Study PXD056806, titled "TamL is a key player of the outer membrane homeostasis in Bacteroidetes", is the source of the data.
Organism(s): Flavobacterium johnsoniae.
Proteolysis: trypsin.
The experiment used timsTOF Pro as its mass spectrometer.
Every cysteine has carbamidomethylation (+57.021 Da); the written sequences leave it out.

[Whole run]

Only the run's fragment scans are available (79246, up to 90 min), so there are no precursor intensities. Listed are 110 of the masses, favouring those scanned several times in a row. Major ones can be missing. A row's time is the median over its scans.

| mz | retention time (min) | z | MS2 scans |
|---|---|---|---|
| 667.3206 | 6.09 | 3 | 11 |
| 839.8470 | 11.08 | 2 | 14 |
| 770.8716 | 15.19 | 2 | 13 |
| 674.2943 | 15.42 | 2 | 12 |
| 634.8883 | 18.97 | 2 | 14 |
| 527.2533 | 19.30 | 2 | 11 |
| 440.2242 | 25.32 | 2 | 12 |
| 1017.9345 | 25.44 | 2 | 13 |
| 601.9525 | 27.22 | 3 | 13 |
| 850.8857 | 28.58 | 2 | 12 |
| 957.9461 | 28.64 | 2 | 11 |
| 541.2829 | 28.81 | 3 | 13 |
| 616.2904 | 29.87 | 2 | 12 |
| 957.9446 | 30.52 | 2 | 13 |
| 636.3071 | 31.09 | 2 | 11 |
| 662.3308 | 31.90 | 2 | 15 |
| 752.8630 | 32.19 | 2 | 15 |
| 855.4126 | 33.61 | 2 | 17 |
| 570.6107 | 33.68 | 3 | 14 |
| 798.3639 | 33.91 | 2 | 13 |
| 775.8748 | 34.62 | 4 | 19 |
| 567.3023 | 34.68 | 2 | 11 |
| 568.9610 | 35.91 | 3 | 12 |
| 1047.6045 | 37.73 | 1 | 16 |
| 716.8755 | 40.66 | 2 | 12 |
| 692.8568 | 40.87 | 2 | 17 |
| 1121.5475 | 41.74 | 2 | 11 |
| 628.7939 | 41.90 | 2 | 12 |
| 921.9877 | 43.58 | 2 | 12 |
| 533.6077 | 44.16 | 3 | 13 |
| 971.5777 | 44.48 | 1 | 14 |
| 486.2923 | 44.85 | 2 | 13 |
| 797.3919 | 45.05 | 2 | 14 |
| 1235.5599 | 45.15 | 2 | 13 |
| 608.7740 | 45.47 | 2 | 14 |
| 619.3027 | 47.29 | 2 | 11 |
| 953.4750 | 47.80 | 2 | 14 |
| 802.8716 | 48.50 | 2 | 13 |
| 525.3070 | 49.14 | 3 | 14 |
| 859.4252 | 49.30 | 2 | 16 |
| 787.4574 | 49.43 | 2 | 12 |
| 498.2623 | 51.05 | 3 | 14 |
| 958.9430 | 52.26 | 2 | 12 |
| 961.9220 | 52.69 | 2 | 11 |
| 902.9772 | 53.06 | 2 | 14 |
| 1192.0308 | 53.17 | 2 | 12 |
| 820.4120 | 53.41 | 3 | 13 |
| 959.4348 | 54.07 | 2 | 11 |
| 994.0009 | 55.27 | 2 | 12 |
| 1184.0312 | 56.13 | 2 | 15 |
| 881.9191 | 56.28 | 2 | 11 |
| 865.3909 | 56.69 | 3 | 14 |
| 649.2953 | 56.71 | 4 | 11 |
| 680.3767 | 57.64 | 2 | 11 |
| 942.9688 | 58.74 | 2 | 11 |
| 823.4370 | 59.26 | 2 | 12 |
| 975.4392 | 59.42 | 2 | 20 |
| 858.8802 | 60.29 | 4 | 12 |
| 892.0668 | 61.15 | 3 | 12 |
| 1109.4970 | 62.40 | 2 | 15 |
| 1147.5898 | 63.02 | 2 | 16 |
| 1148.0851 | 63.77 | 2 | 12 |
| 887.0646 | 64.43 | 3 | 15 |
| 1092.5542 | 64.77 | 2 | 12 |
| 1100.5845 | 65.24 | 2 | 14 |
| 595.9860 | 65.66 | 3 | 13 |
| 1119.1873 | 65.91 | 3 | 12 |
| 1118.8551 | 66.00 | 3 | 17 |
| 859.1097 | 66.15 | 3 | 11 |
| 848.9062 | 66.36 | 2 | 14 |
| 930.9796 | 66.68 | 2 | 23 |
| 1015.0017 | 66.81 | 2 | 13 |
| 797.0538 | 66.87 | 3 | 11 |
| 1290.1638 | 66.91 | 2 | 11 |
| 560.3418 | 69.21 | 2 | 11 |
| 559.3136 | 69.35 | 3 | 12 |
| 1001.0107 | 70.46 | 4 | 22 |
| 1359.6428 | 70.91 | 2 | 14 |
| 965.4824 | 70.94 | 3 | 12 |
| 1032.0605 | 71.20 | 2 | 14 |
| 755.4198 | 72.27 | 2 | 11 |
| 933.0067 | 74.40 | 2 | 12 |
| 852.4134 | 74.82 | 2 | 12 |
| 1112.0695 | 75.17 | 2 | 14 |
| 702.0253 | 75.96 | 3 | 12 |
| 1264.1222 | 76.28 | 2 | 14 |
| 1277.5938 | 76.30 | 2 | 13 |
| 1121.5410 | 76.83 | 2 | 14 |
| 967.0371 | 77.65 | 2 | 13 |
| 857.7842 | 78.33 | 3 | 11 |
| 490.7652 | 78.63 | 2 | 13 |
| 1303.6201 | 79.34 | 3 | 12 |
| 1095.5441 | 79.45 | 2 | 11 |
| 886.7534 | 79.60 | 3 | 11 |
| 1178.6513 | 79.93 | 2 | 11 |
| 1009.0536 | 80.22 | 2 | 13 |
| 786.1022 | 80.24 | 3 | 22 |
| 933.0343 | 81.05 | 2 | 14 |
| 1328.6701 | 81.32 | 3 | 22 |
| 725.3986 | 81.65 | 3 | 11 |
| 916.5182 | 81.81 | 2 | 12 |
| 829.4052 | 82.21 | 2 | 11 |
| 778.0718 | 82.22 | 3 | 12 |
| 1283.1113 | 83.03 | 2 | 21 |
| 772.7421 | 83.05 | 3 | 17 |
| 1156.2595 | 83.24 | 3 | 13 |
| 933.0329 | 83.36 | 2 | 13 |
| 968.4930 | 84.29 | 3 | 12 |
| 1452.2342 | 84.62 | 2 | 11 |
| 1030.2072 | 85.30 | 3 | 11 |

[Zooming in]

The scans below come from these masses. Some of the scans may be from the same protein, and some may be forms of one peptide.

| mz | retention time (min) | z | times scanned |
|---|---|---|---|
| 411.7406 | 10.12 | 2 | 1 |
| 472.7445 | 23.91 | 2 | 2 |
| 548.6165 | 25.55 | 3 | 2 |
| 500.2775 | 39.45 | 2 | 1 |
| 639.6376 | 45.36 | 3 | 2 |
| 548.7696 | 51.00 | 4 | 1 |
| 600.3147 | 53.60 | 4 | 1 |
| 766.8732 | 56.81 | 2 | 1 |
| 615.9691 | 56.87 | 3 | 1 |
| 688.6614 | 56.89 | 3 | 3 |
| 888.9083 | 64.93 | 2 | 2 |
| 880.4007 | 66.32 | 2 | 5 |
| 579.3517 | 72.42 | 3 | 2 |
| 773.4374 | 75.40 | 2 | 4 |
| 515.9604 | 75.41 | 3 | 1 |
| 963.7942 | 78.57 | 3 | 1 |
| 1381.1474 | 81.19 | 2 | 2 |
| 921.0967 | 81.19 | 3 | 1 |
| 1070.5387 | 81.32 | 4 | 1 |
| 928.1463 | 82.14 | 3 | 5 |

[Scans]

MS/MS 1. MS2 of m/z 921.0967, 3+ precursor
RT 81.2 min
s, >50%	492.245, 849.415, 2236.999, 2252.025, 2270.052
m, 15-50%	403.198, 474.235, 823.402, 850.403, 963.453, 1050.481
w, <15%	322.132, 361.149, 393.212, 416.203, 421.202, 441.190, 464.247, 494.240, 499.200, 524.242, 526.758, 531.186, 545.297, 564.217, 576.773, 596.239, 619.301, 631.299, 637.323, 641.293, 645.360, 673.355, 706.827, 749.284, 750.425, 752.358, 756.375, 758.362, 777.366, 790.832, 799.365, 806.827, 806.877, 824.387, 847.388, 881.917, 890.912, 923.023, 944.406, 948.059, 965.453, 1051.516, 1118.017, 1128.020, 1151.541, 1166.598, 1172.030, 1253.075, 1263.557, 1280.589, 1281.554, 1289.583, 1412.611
Fragment annotation: 849.415 y7 | 2270.052 y19 | 2252.025 y19-H2O | 492.245 b5 | 403.198 b4-H2O | 1050.481 y9 | 963.453 y8 | 474.235 b5-H2O | 823.402 b8 | 524.242 y4 | 1151.541 y10 | 421.202 b4 | 637.323 y5 | 847.388 y14-NH3++ | 799.365 y13++ | 1280.589 y11 | 1051.516 b10 | 790.832 y13-NH3++ | 752.358 b7 | 416.203 y7-H2O++ | 673.355 int(PYADLI) | 393.212 a4 | 1263.557 y11-NH3
Candidate sequences: {"GLSYAPYADLIWMETSNPDLDYAR": "99%"}
From: Isocitrate lyase (Fjoh_1739, A5FJ46)

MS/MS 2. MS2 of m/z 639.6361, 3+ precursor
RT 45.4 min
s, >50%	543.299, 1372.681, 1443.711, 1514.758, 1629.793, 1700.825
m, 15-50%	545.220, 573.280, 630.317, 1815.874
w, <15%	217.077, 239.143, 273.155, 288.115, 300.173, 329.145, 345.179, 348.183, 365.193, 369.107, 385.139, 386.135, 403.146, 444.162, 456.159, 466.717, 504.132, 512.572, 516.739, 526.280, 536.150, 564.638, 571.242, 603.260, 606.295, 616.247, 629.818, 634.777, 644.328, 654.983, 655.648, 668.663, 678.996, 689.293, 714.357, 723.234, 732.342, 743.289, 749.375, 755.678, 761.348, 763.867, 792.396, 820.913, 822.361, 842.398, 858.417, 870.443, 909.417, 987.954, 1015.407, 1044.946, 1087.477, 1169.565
Fragment annotation: 543.299 y4 | 1514.758 y14 | 1443.711 y13 | 1700.825 y16 | 1372.681 y12 | 1629.793 y15 | 573.280 y10++ | 630.317 y11++ iso1 | 545.220 b6 | 629.818 y11++ | 385.139 b4-H2O | 842.398 y16-NH3++ | 526.280 y4-NH3 | 749.375 y14-NH3++ | 516.739 y9++ | 403.146 b4 | 288.115 b3 | 329.145 int(ADAA)
Candidate sequences: {"TDADAANLLTSDADPRDR": "99%"}
From: Isocitrate lyase (Fjoh_1739, A5FJ46)

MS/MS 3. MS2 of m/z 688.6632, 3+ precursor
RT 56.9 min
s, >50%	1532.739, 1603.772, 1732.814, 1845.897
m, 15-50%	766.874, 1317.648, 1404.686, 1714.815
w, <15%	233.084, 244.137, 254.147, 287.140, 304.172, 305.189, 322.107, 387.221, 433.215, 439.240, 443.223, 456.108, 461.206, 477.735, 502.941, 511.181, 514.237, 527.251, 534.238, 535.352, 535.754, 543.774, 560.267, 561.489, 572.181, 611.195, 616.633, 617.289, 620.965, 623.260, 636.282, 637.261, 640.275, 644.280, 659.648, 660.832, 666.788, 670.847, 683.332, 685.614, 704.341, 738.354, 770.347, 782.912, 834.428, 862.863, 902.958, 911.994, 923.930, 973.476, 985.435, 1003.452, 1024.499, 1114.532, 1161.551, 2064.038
Fragment annotation: 1732.814 y17 | 1603.772 y16 | 1532.739 y15 | 1845.897 y18 | 766.874 y15++ | 1404.686 y13 | 1714.815 y17-H2O | 1317.648 y12 | 1024.499 y9 | 1161.551 y10 | 461.206 b4 | 923.930 b18++ | 304.172 a3 | 514.237 b5-H2O | 433.215 a4 | 659.648 y19+++ | 738.354 y14++
Candidate sequences: {"SMIEAGASGVHFEDQLSSAK": "99%"}
From: Isocitrate lyase (Fjoh_1739, A5FJ46)

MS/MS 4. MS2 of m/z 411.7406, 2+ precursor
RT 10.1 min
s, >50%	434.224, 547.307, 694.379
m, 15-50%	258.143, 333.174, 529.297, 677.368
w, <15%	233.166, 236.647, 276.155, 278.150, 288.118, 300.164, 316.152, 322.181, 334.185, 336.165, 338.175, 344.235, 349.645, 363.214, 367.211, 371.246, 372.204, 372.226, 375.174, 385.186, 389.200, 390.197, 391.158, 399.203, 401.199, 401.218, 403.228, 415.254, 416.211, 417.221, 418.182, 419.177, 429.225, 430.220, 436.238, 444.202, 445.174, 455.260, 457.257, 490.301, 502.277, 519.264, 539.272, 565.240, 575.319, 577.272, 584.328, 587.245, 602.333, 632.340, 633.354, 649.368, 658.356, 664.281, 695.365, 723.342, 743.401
Fragment annotation: 694.379 y6 | 547.307 y5 | 434.224 y4 | 529.297 y5-H2O | 333.174 y3 | 258.143 y2-H2O | 416.211 y4-H2O | 401.199 int(LTGE) | 403.228 parent-NH3++ | 316.152 y3-NH3 | 236.647 b4-H2O++ | 490.301 b4 | 276.155 y2 | 371.246 b3-H2O | 288.118 int(TGE) | 372.226 b3-NH3 | 658.356 b6-H2O
Candidate sequences: {"KFLTGEK": "99%"}
From: Isocitrate lyase (Fjoh_1739, A5FJ46)

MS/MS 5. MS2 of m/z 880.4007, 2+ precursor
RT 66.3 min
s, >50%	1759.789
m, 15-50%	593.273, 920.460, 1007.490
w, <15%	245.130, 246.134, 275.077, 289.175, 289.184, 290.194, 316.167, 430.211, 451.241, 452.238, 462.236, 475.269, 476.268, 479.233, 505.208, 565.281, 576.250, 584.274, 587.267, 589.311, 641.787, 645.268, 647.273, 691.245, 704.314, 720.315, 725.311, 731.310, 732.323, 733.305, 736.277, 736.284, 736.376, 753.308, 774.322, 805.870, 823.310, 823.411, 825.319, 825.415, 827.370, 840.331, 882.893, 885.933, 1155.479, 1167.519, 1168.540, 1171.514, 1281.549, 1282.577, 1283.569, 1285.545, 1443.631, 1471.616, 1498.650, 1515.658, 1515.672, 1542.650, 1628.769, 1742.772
Fragment annotation: 1759.789 parent | 920.460 y8 | 1007.490 y9 | 593.273 b5 | 1515.672 y13 | 316.167 b3 | 1167.519 y10 | 840.331 b7 | 479.233 b4 | 1281.549 y11 | 1498.650 y13-NH3 | 753.308 b6 | 736.376 y6 | 1471.616 b12 | 589.311 y5 | 289.184 y3 | 576.250 b5-NH3 | 1628.769 y14 | 475.269 y4 | 823.411 y7 | 736.277 b6-NH3 | 1171.514 b10 | 451.241 a4 | 565.281 a5 | 823.310 b7-NH3 | 725.311 a6 | 462.236 int(LAYN) | 805.870 y14-H2O++ | 1285.545 b11 | 1542.650 b13 | 245.130 b2 | 584.274 y10++
Candidate sequences: {"MLAYNCSPSFNWAAK": "99%"}
From: Isocitrate lyase (Fjoh_1739, A5FJ46)

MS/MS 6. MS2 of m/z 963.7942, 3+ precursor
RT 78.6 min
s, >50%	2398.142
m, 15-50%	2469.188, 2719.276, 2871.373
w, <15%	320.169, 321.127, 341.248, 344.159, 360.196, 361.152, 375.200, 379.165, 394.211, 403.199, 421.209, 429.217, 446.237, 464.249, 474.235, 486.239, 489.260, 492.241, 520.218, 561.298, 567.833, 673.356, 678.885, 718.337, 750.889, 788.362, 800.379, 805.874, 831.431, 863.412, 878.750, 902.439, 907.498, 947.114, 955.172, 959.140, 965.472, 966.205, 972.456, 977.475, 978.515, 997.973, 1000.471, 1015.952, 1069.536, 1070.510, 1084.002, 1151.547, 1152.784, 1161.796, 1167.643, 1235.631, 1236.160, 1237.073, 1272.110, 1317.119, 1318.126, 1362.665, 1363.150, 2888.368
Compared with scan 1, this peptide measures about 128.09 Da heavier. The peaks in common include scan 1's b4 and b5. Shifted by that mass, divided by the ion's charge: scan 1's y13++ to 863.412 (y14++ here), y19 to 2398.142 (y20 here).
Fragment annotation: 2398.142 y20 | 2469.188 y21 | 2719.276 y23 | 492.241 b5 | 474.235 b5-H2O | 464.249 a5 | 403.199 b4-H2O | 673.356 int(PYADLI) | 489.260 y8++ | 1069.536 y18++ | 863.412 y14++ | 1363.150 b24-H2O++ | 421.209 b4
Candidate sequences: {"GLSYAPYADLIWMETSNPDLDYARK": "90%"}
From: Isocitrate lyase (Fjoh_1739, A5FJ46)

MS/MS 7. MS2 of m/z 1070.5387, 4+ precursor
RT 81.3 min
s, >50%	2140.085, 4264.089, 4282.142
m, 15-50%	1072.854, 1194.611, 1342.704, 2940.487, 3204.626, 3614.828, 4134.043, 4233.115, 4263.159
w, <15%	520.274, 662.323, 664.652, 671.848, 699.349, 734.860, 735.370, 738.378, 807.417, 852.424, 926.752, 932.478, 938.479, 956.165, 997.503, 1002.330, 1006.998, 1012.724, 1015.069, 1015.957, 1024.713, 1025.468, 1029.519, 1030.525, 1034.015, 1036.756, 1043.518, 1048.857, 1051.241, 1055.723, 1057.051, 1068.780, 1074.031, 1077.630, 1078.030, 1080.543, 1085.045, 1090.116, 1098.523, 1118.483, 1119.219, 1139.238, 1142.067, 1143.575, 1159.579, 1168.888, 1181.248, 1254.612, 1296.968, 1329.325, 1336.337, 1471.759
Fragment annotation: 738.378 y6 | 852.424 y7 | 1080.543 b10-NH3 | 734.860 y14++ | 520.274 y4 | 662.323 y12-NH3++ | 1296.968 b36+++ | 1029.519 b28+++ | 1034.015 y20++ | 1098.523 b19-NH3++ | 1074.031 y21-NH3++ | 699.349 y13++ | 1181.248 b33+++
Candidate sequences: {"ADQIQTVNNIEDRKDYLVPIVADAEAGFGGNLNAFELMK": "60%", "something else": "40%"}
From: Isocitrate lyase (Fjoh_1739, A5FJ46), if the peptide is right

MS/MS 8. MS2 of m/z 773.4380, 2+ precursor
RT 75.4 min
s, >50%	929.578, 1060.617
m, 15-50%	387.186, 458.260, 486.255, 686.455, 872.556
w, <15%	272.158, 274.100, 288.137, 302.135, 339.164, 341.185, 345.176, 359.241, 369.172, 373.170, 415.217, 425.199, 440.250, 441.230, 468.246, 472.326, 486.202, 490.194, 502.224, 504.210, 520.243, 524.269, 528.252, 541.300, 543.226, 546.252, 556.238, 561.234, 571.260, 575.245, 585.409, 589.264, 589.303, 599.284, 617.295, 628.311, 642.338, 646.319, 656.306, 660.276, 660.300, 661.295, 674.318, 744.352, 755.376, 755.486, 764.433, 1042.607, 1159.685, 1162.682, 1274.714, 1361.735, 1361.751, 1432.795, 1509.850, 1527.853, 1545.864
Fragment annotation: 929.578 y9 | 1060.617 y10 | 387.186 b4 | 458.260 a5 | 872.556 y8 | 486.255 b5 | 686.455 y6 | 1159.685 y11 | 472.326 y4 | 585.409 y5 | 359.241 y3 | 373.170 int(ASDV) | 345.176 int(GVST) | 1274.714 y12 | 599.284 b6-H2O | 1545.864 parent | 302.135 int(SDV) | 617.295 b6 | 674.318 b7 | 468.246 b5-H2O | 764.433 parent-H2O++ | 1361.751 y13 | 755.376 b8-H2O | 272.158 b3 | 1432.795 y14 | 589.303 a6 | 646.319 a7 | 656.306 b7-H2O | 288.137 int(VMG) | 1042.607 y10-H2O
Candidate sequences: {"LASDVMGVSTLIIAR": "99%"}
From: Isocitrate lyase (Fjoh_1739, A5FJ46)

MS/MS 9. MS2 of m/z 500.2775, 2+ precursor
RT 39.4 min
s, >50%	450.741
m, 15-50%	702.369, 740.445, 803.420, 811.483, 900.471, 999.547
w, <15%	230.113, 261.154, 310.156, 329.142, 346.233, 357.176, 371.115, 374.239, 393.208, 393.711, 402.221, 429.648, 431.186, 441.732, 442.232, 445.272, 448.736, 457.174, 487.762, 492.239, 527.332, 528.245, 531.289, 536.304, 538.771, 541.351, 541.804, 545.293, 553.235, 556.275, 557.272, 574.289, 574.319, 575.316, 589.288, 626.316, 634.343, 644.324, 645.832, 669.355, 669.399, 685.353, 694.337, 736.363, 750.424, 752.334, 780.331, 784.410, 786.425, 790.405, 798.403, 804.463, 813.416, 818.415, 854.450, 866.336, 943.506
Fragment annotation: 450.741 y8++ | 999.547 parent | 803.420 y7 | 900.471 y8 | 702.369 y6 | 445.272 y4 | 626.316 b6 | 442.232 y8-NH3++ | 393.711 y7-NH3++ | 441.732 y8-H2O++ | 402.221 y7++ | 261.154 y2 | 685.353 y6-NH3 | 393.208 y7-H2O++ | 329.142 int(QEA) | 574.319 y5 | 374.239 y3 | 230.113 int(TQ)
Candidate sequences: {"VPTQEAINK": "99%"}
From: Isocitrate lyase (Fjoh_1739, A5FJ46)

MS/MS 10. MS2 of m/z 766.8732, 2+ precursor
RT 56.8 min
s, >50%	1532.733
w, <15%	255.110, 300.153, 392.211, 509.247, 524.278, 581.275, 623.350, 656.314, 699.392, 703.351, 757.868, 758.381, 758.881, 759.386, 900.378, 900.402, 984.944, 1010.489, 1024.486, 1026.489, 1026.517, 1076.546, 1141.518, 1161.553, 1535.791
Fragment annotation: 581.275 y10++ | 1161.553 y10 | 509.247 b6 | 656.314 b7 | 900.378 b9 | 1024.486 y9 | 392.211 y4 | 1141.518 b11 | 255.110 b4-H2O
Candidate sequences: {"GASGVHFEDQLSSAK": "90%"}
From: Isocitrate lyase (Fjoh_1739, A5FJ46)

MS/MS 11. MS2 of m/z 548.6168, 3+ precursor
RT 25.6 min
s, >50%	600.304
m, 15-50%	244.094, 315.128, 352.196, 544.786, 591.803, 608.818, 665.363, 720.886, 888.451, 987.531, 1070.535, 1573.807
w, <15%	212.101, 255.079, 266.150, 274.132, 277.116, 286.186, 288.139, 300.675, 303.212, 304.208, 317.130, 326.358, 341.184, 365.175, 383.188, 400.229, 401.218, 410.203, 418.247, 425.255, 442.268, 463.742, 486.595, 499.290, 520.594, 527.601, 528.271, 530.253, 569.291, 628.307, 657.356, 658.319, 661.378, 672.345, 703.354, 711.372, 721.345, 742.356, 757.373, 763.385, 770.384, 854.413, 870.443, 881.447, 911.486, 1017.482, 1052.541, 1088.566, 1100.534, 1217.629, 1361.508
Fragment annotation: 600.304 y10-NH3++ | 888.451 y7 | 665.363 y11++ | 315.128 b3 | 544.786 y9++ | 720.886 y12-NH3++ | 608.818 y10++ | 244.094 int(DQ) | 987.531 y8 | 303.212 y2 | 410.203 b4-H2O | 400.229 y3-H2O | 1088.566 y9 | 486.595 y12+++ | 757.373 y6-NH3 | 418.247 y3 | 870.443 b8 | 401.218 y3-NH3 | 286.186 y2-NH3 | 530.253 y4-NH3 | 442.268 int(IQTV)
Candidate sequences: {"ADQIQTVNNIEDRK": "99%"}
From: Isocitrate lyase (Fjoh_1739, A5FJ46)

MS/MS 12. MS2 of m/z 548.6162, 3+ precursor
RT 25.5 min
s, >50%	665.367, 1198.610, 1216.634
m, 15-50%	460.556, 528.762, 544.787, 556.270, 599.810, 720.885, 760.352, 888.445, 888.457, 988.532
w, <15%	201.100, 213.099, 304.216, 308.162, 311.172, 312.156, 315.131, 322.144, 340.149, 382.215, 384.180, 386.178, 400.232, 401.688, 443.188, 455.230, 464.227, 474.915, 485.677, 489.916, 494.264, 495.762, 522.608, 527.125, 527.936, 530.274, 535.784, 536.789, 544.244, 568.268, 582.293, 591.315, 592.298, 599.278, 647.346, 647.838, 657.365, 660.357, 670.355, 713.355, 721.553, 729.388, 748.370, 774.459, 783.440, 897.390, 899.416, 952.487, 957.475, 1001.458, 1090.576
Same precursor as scan 11 and at about the same time. Shared peaks include that scan's b3, y7, y9++ and y11++.
Fragment annotation: 665.367 y11++ | 1216.634 y10 | 1198.610 y10-H2O | 599.810 y10-H2O++ | 544.787 y9++ | 888.457 y7 | 720.885 y12-NH3++ | 556.270 b5 | 494.264 y8++ | 400.232 y3-H2O | 315.131 b3 | 660.357 y5 | 535.784 y9-H2O++ | 729.388 y12++
Candidate sequences: {"ADQIQTVNNIEDRK": "99%"}
From: Isocitrate lyase (Fjoh_1739, A5FJ46)

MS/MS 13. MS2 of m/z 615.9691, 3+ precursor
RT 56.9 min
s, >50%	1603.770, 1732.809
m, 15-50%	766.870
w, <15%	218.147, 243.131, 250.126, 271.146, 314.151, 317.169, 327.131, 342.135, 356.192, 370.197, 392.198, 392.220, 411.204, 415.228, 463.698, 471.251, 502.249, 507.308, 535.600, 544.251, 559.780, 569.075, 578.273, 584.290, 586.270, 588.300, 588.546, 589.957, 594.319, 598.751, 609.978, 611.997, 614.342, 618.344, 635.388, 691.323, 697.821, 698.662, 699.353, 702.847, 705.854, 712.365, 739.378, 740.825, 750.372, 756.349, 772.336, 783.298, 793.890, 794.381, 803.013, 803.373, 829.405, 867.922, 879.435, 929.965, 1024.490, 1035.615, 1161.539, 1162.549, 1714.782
Against scan 3, this peptide measures about 218.08 Da lighter. Shared peaks include scan 3's y9, y10, y15++, y16 and y17. Moved by the same mass: that scan's b4 to 243.131 (b2 here).
Fragment annotation: 1603.770 y16 | 1732.809 y17 | 766.870 y15++ | 702.847 y13++ | 1714.782 y17-H2O | 1162.549 y10 iso1 | 1161.539 y10 | 243.131 b2 | 578.273 y17+++ | 609.978 parent-H2O+++ | 392.220 y4 | 1024.490 y9 | 793.890 y16-NH3++ | 218.147 y2
Candidate sequences: {"IEAGASGVHFEDQLSSAK": "75%", "something else": "25%"}
From: Isocitrate lyase (Fjoh_1739, A5FJ46), if the peptide is right

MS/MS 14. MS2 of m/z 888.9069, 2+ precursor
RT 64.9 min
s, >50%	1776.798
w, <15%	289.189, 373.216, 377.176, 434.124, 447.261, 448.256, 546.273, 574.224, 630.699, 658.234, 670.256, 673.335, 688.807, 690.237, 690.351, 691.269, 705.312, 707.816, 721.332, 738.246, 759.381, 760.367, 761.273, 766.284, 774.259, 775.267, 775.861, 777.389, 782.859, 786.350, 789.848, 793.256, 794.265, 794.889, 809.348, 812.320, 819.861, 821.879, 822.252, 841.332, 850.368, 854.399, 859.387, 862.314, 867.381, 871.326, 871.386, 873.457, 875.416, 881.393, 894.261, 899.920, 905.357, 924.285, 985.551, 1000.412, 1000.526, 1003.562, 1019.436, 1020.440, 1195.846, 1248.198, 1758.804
Fragment annotation: 289.189 y3
Candidate sequences: {"M[+15.9949]LAYNCSPSFNWAAK isolated at M+1": "40%", "something else": "60%"}
From: Isocitrate lyase (Fjoh_1739, A5FJ46), if the peptide is right

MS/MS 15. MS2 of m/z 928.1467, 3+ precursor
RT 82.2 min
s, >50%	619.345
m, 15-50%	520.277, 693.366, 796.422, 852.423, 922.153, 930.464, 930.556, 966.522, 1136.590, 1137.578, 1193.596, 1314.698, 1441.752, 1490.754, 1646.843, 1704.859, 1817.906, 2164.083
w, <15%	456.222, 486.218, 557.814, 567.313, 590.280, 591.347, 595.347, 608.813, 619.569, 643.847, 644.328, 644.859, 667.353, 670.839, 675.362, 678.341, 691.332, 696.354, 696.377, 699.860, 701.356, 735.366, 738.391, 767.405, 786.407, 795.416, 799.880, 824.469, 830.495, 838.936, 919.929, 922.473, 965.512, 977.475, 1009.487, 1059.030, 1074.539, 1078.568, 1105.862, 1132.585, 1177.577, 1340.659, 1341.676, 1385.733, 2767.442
Fragment annotation: 619.345 b5 | 852.423 y7 | 520.277 b4 | 1193.596 y11 | 2164.083 y21 | 1314.698 b12 | 1646.843 b16 | 693.366 b13++ | 1136.590 y10 | 1817.906 b18 | 922.473 parent-NH3+++ | 795.416 b15++ | 1385.733 b13 | 965.512 y8 | 670.839 y12++ | 786.407 b15-H2O++ | 977.475 y19++ | 667.353 y5 | 738.391 y6 | 567.313 int(PIVADA) | 591.347 a5 | 557.814 b10++ | 1340.659 y12
Candidate sequences: {"KDYLVPIVADAEAGFGGNLNAFELMK": "99%"}
From: Isocitrate lyase (Fjoh_1739, A5FJ46)

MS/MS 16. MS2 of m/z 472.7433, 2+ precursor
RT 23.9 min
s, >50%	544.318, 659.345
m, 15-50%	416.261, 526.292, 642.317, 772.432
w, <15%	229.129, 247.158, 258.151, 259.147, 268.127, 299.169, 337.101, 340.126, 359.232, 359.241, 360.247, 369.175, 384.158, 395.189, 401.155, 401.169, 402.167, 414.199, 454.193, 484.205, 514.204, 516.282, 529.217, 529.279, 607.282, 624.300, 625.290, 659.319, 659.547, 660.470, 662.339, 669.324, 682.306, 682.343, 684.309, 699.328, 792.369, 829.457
Fragment annotation: 659.345 y6 | 544.318 y5 | 416.261 y4 | 772.432 y7 | 642.317 y6-NH3 | 401.169 b4 | 829.457 y8 | 414.199 int(GIDQ) | 229.129 y2-NH3 | 268.127 b3-H2O | 699.328 b7 | 299.169 int(QGI) | 359.241 y3 | 529.217 b5 | 682.306 b7-NH3
Candidate sequences: {"N[+0.9840]GIDQGIAR": "99%"}
From: Isocitrate lyase (Fjoh_1739, A5FJ46)

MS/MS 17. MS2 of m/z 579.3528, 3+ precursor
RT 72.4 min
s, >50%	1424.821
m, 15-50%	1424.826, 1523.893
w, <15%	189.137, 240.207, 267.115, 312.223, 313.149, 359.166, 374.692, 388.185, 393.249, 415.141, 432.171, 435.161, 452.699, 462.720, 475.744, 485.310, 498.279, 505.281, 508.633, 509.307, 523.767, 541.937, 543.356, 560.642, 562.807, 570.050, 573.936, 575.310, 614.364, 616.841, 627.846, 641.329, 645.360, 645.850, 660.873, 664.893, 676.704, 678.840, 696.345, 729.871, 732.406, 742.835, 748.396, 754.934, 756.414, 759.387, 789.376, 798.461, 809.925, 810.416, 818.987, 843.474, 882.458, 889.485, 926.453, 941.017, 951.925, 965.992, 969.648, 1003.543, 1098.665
Fragment annotation: 1424.821 y13 | 1523.893 y14 | 508.633 y14+++ | 818.987 y15++ | 485.310 y9++ | 543.356 y5 | 393.249 y7++ | 1098.665 y10 | 312.223 b3
Candidate sequences: {"VLVPTQEAINKLIAAR": "90%"}
From: Isocitrate lyase (Fjoh_1739, A5FJ46)

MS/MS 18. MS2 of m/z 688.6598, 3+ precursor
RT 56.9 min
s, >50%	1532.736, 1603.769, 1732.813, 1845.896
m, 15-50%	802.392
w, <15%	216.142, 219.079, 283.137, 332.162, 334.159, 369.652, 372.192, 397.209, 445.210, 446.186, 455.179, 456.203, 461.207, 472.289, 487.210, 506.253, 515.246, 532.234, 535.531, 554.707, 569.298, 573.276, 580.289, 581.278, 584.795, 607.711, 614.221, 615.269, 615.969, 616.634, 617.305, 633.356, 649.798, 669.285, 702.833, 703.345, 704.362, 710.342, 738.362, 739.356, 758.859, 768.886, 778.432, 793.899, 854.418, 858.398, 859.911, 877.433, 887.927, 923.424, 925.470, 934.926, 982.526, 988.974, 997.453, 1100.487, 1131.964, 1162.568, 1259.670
Same precursor as scan 3 and at about the same time. Recurring here: scan 3's b4, y14++, y15, y16, y17 and y18.
Fragment annotation: 1732.813 y17 | 1845.896 y18 | 1603.769 y16 | 1532.736 y15 | 802.392 y16++ | 615.969 y18+++ | 581.278 y10++ | 858.398 y17-NH3++ | 633.356 y6 | 332.162 b3 | 461.207 b4 | 738.362 y14++ | 988.974 y19++ | 702.833 y13++ | 877.433 y8 | 445.210 int(MIEA) | 532.234 b5 | 649.798 b13-H2O++ | 219.079 b2
Candidate sequences: {"SMIEAGASGVHFEDQLSSAK": "99%"}
From: Isocitrate lyase (Fjoh_1739, A5FJ46)

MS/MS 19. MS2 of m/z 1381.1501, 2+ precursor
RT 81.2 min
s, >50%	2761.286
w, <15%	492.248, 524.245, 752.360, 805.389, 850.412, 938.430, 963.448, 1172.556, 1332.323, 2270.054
Same neutral mass as scan 1, in a different charge state and at about the same time. Recurring here: scan 1's b5, b7, y4, y8 and y19.
Fragment annotation: 2761.286 parent | 2270.054 y19 | 524.245 y4 | 963.448 y8 | 492.248 b5 | 752.360 b7 | 805.389 b8-H2O | 938.430 b9
Candidate sequences: {"GLSYAPYADLIWMETSNPDLDYAR": "60%", "something else": "40%"}
From: Isocitrate lyase (Fjoh_1739, A5FJ46), if the peptide is right

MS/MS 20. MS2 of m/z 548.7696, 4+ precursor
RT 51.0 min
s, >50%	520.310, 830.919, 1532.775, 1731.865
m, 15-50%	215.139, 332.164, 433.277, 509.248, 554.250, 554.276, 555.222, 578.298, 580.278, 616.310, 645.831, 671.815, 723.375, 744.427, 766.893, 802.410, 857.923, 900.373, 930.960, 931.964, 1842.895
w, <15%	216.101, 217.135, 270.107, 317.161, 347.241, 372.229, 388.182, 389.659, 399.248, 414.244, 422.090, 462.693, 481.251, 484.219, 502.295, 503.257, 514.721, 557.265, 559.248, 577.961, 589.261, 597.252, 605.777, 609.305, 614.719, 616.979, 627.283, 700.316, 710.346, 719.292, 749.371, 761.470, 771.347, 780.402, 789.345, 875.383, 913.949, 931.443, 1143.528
Compared with scan 3, the neutral mass is about 128.08 Da heavier. Shifted by that mass, divided by the ion's charge: scan 3's y13 to 1532.775 (y14 here), y14++ to 802.410 (y15++ here), y15++ to 830.919 (y16++ here), y16 to 1731.865 (y17 here).
Fragment annotation: 520.310 y5 | 1731.865 y17 | 830.919 y16++ | 1532.775 y14 | 1842.895 y18-H2O | 723.375 y13++ | 554.276 y16+++ | 766.893 y14++ | 857.923 y17-NH3++ | 802.410 y15++ | 332.164 b3 | 744.427 y7-NH3 | 930.960 y18++ | 433.277 y4 | 577.961 y17+++ | 771.347 b15-H2O++ | 589.261 b6 | 372.229 y7-H2O++ | 502.295 y5-H2O
Candidate sequences: {"SMIEAGASGVHFEDQLSSAKK": "90%"}
From: Isocitrate lyase (Fjoh_1739, A5FJ46)

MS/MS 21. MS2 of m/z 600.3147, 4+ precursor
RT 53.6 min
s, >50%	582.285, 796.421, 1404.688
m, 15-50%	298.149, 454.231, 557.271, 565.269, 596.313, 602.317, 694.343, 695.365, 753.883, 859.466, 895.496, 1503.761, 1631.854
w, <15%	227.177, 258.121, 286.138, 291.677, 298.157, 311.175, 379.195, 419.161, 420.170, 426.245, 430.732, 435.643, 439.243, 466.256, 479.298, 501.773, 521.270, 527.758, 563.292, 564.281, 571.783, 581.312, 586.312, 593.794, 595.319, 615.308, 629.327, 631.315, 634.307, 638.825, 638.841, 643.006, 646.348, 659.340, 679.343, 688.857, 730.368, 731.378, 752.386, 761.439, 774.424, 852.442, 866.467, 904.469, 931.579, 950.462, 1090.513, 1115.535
Fragment annotation: 1404.688 b12 | 582.285 y5 | 796.421 y7 | 565.269 y5-NH3 | 895.496 y8 | 1503.761 b13 | 694.343 b12-NH3++ | 454.231 y4 | 695.365 y6 | 298.157 b2-NH3 | 629.327 b11-H2O++ | 752.386 b13++ | 379.195 y3-H2O | 564.281 y5-H2O | 852.442 b15++ | 286.138 int(GVE) | 439.243 y8-H2O++
Candidate sequences: {"WKGVERPYTASEVVTLQGSYK": "90%"}
From: Isocitrate lyase (Fjoh_1739, A5FJ46)

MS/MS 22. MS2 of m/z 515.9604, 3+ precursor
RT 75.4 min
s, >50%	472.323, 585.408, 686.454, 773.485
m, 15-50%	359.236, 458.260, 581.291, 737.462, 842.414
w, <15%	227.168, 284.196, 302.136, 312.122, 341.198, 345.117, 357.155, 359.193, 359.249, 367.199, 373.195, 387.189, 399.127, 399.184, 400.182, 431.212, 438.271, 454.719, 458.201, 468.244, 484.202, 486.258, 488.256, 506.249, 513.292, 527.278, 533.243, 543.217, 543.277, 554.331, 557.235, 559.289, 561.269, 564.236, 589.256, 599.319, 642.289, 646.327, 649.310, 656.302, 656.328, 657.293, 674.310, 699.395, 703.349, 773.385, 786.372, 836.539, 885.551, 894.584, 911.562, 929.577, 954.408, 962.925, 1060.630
The same neutral mass as scan 8, in a different charge state and at about the same time. Recurring here: that scan's b5, b7, y3, y4, y5, y6, y9 and y10.
Fragment annotation: 472.323 y4 | 773.485 y7 | 585.408 y5 | 686.454 y6 | 359.236 y3 | 842.414 b9-H2O | 458.260 a5 | 929.577 y9 | 302.136 int(SDV) | 656.302 b7-H2O | 674.310 b7 | 1060.630 y10 | 387.189 b4 | 646.327 a7 | 773.385 b8 | 468.244 b5-H2O | 359.193 a4 | 911.562 y9-H2O | 486.258 b5
Candidate sequences: {"LASDVMGVSTLIIAR": "99%"}
From: Isocitrate lyase (Fjoh_1739, A5FJ46)

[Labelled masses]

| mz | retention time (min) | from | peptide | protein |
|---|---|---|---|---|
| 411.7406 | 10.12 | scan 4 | KFLTGEK | Isocitrate lyase (A5FJ46) |
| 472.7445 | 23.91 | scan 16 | N[+0.9840]GIDQGIAR | Isocitrate lyase (A5FJ46) |
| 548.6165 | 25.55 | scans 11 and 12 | ADQIQTVNNIEDRK | Isocitrate lyase (A5FJ46) |
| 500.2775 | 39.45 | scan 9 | VPTQEAINK | Isocitrate lyase (A5FJ46) |
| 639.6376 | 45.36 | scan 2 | TDADAANLLTSDADPRDR | Isocitrate lyase (A5FJ46) |
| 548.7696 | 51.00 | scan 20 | SMIEAGASGVHFEDQLSSAKK | Isocitrate lyase (A5FJ46) |
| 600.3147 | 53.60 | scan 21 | WKGVERPYTASEVVTLQGSYK | Isocitrate lyase (A5FJ46) |
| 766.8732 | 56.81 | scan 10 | GASGVHFEDQLSSAK | Isocitrate lyase (A5FJ46) |
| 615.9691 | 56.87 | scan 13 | IEAGASGVHFEDQLSSAK (uncertain) | Isocitrate lyase (A5FJ46), if the peptide is right |
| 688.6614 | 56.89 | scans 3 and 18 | SMIEAGASGVHFEDQLSSAK | Isocitrate lyase (A5FJ46) |
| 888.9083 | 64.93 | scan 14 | M[+15.9949]LAYNCSPSFNWAAK isolated at M+1 (only a guess) | Isocitrate lyase (A5FJ46), if the peptide is right |
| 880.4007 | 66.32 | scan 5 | MLAYNCSPSFNWAAK | Isocitrate lyase (A5FJ46) |
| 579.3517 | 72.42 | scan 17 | VLVPTQEAINKLIAAR | Isocitrate lyase (A5FJ46) |
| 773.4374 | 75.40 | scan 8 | LASDVMGVSTLIIAR | Isocitrate lyase (A5FJ46) |
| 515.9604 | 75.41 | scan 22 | LASDVMGVSTLIIAR | Isocitrate lyase (A5FJ46) |
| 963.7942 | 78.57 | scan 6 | GLSYAPYADLIWMETSNPDLDYARK | Isocitrate lyase (A5FJ46) |
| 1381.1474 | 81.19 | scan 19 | GLSYAPYADLIWMETSNPDLDYAR (uncertain) | Isocitrate lyase (A5FJ46), if the peptide is right |
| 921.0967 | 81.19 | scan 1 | GLSYAPYADLIWMETSNPDLDYAR | Isocitrate lyase (A5FJ46) |
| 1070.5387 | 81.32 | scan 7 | ADQIQTVNNIEDRKDYLVPIVADAEAGFGGNLNAFELMK (uncertain) | Isocitrate lyase (A5FJ46), if the peptide is right |
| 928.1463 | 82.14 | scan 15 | KDYLVPIVADAEAGFGGNLNAFELMK | Isocitrate lyase (A5FJ46) |

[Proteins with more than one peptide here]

- Scans 1, 2, 3, 4, 5, 6, 8, 9, 10, 11, 12, 15, 16, 17, 18, 20, 21 and 22: 15 peptides of Isocitrate lyase (Fjoh_1739, A5FJ46). These scans cover residues 21-41, 129-188, 196-251, 261-294 and 307-321 of its 426 residues. Scans 7, 13, 14 and 19 may belong here too.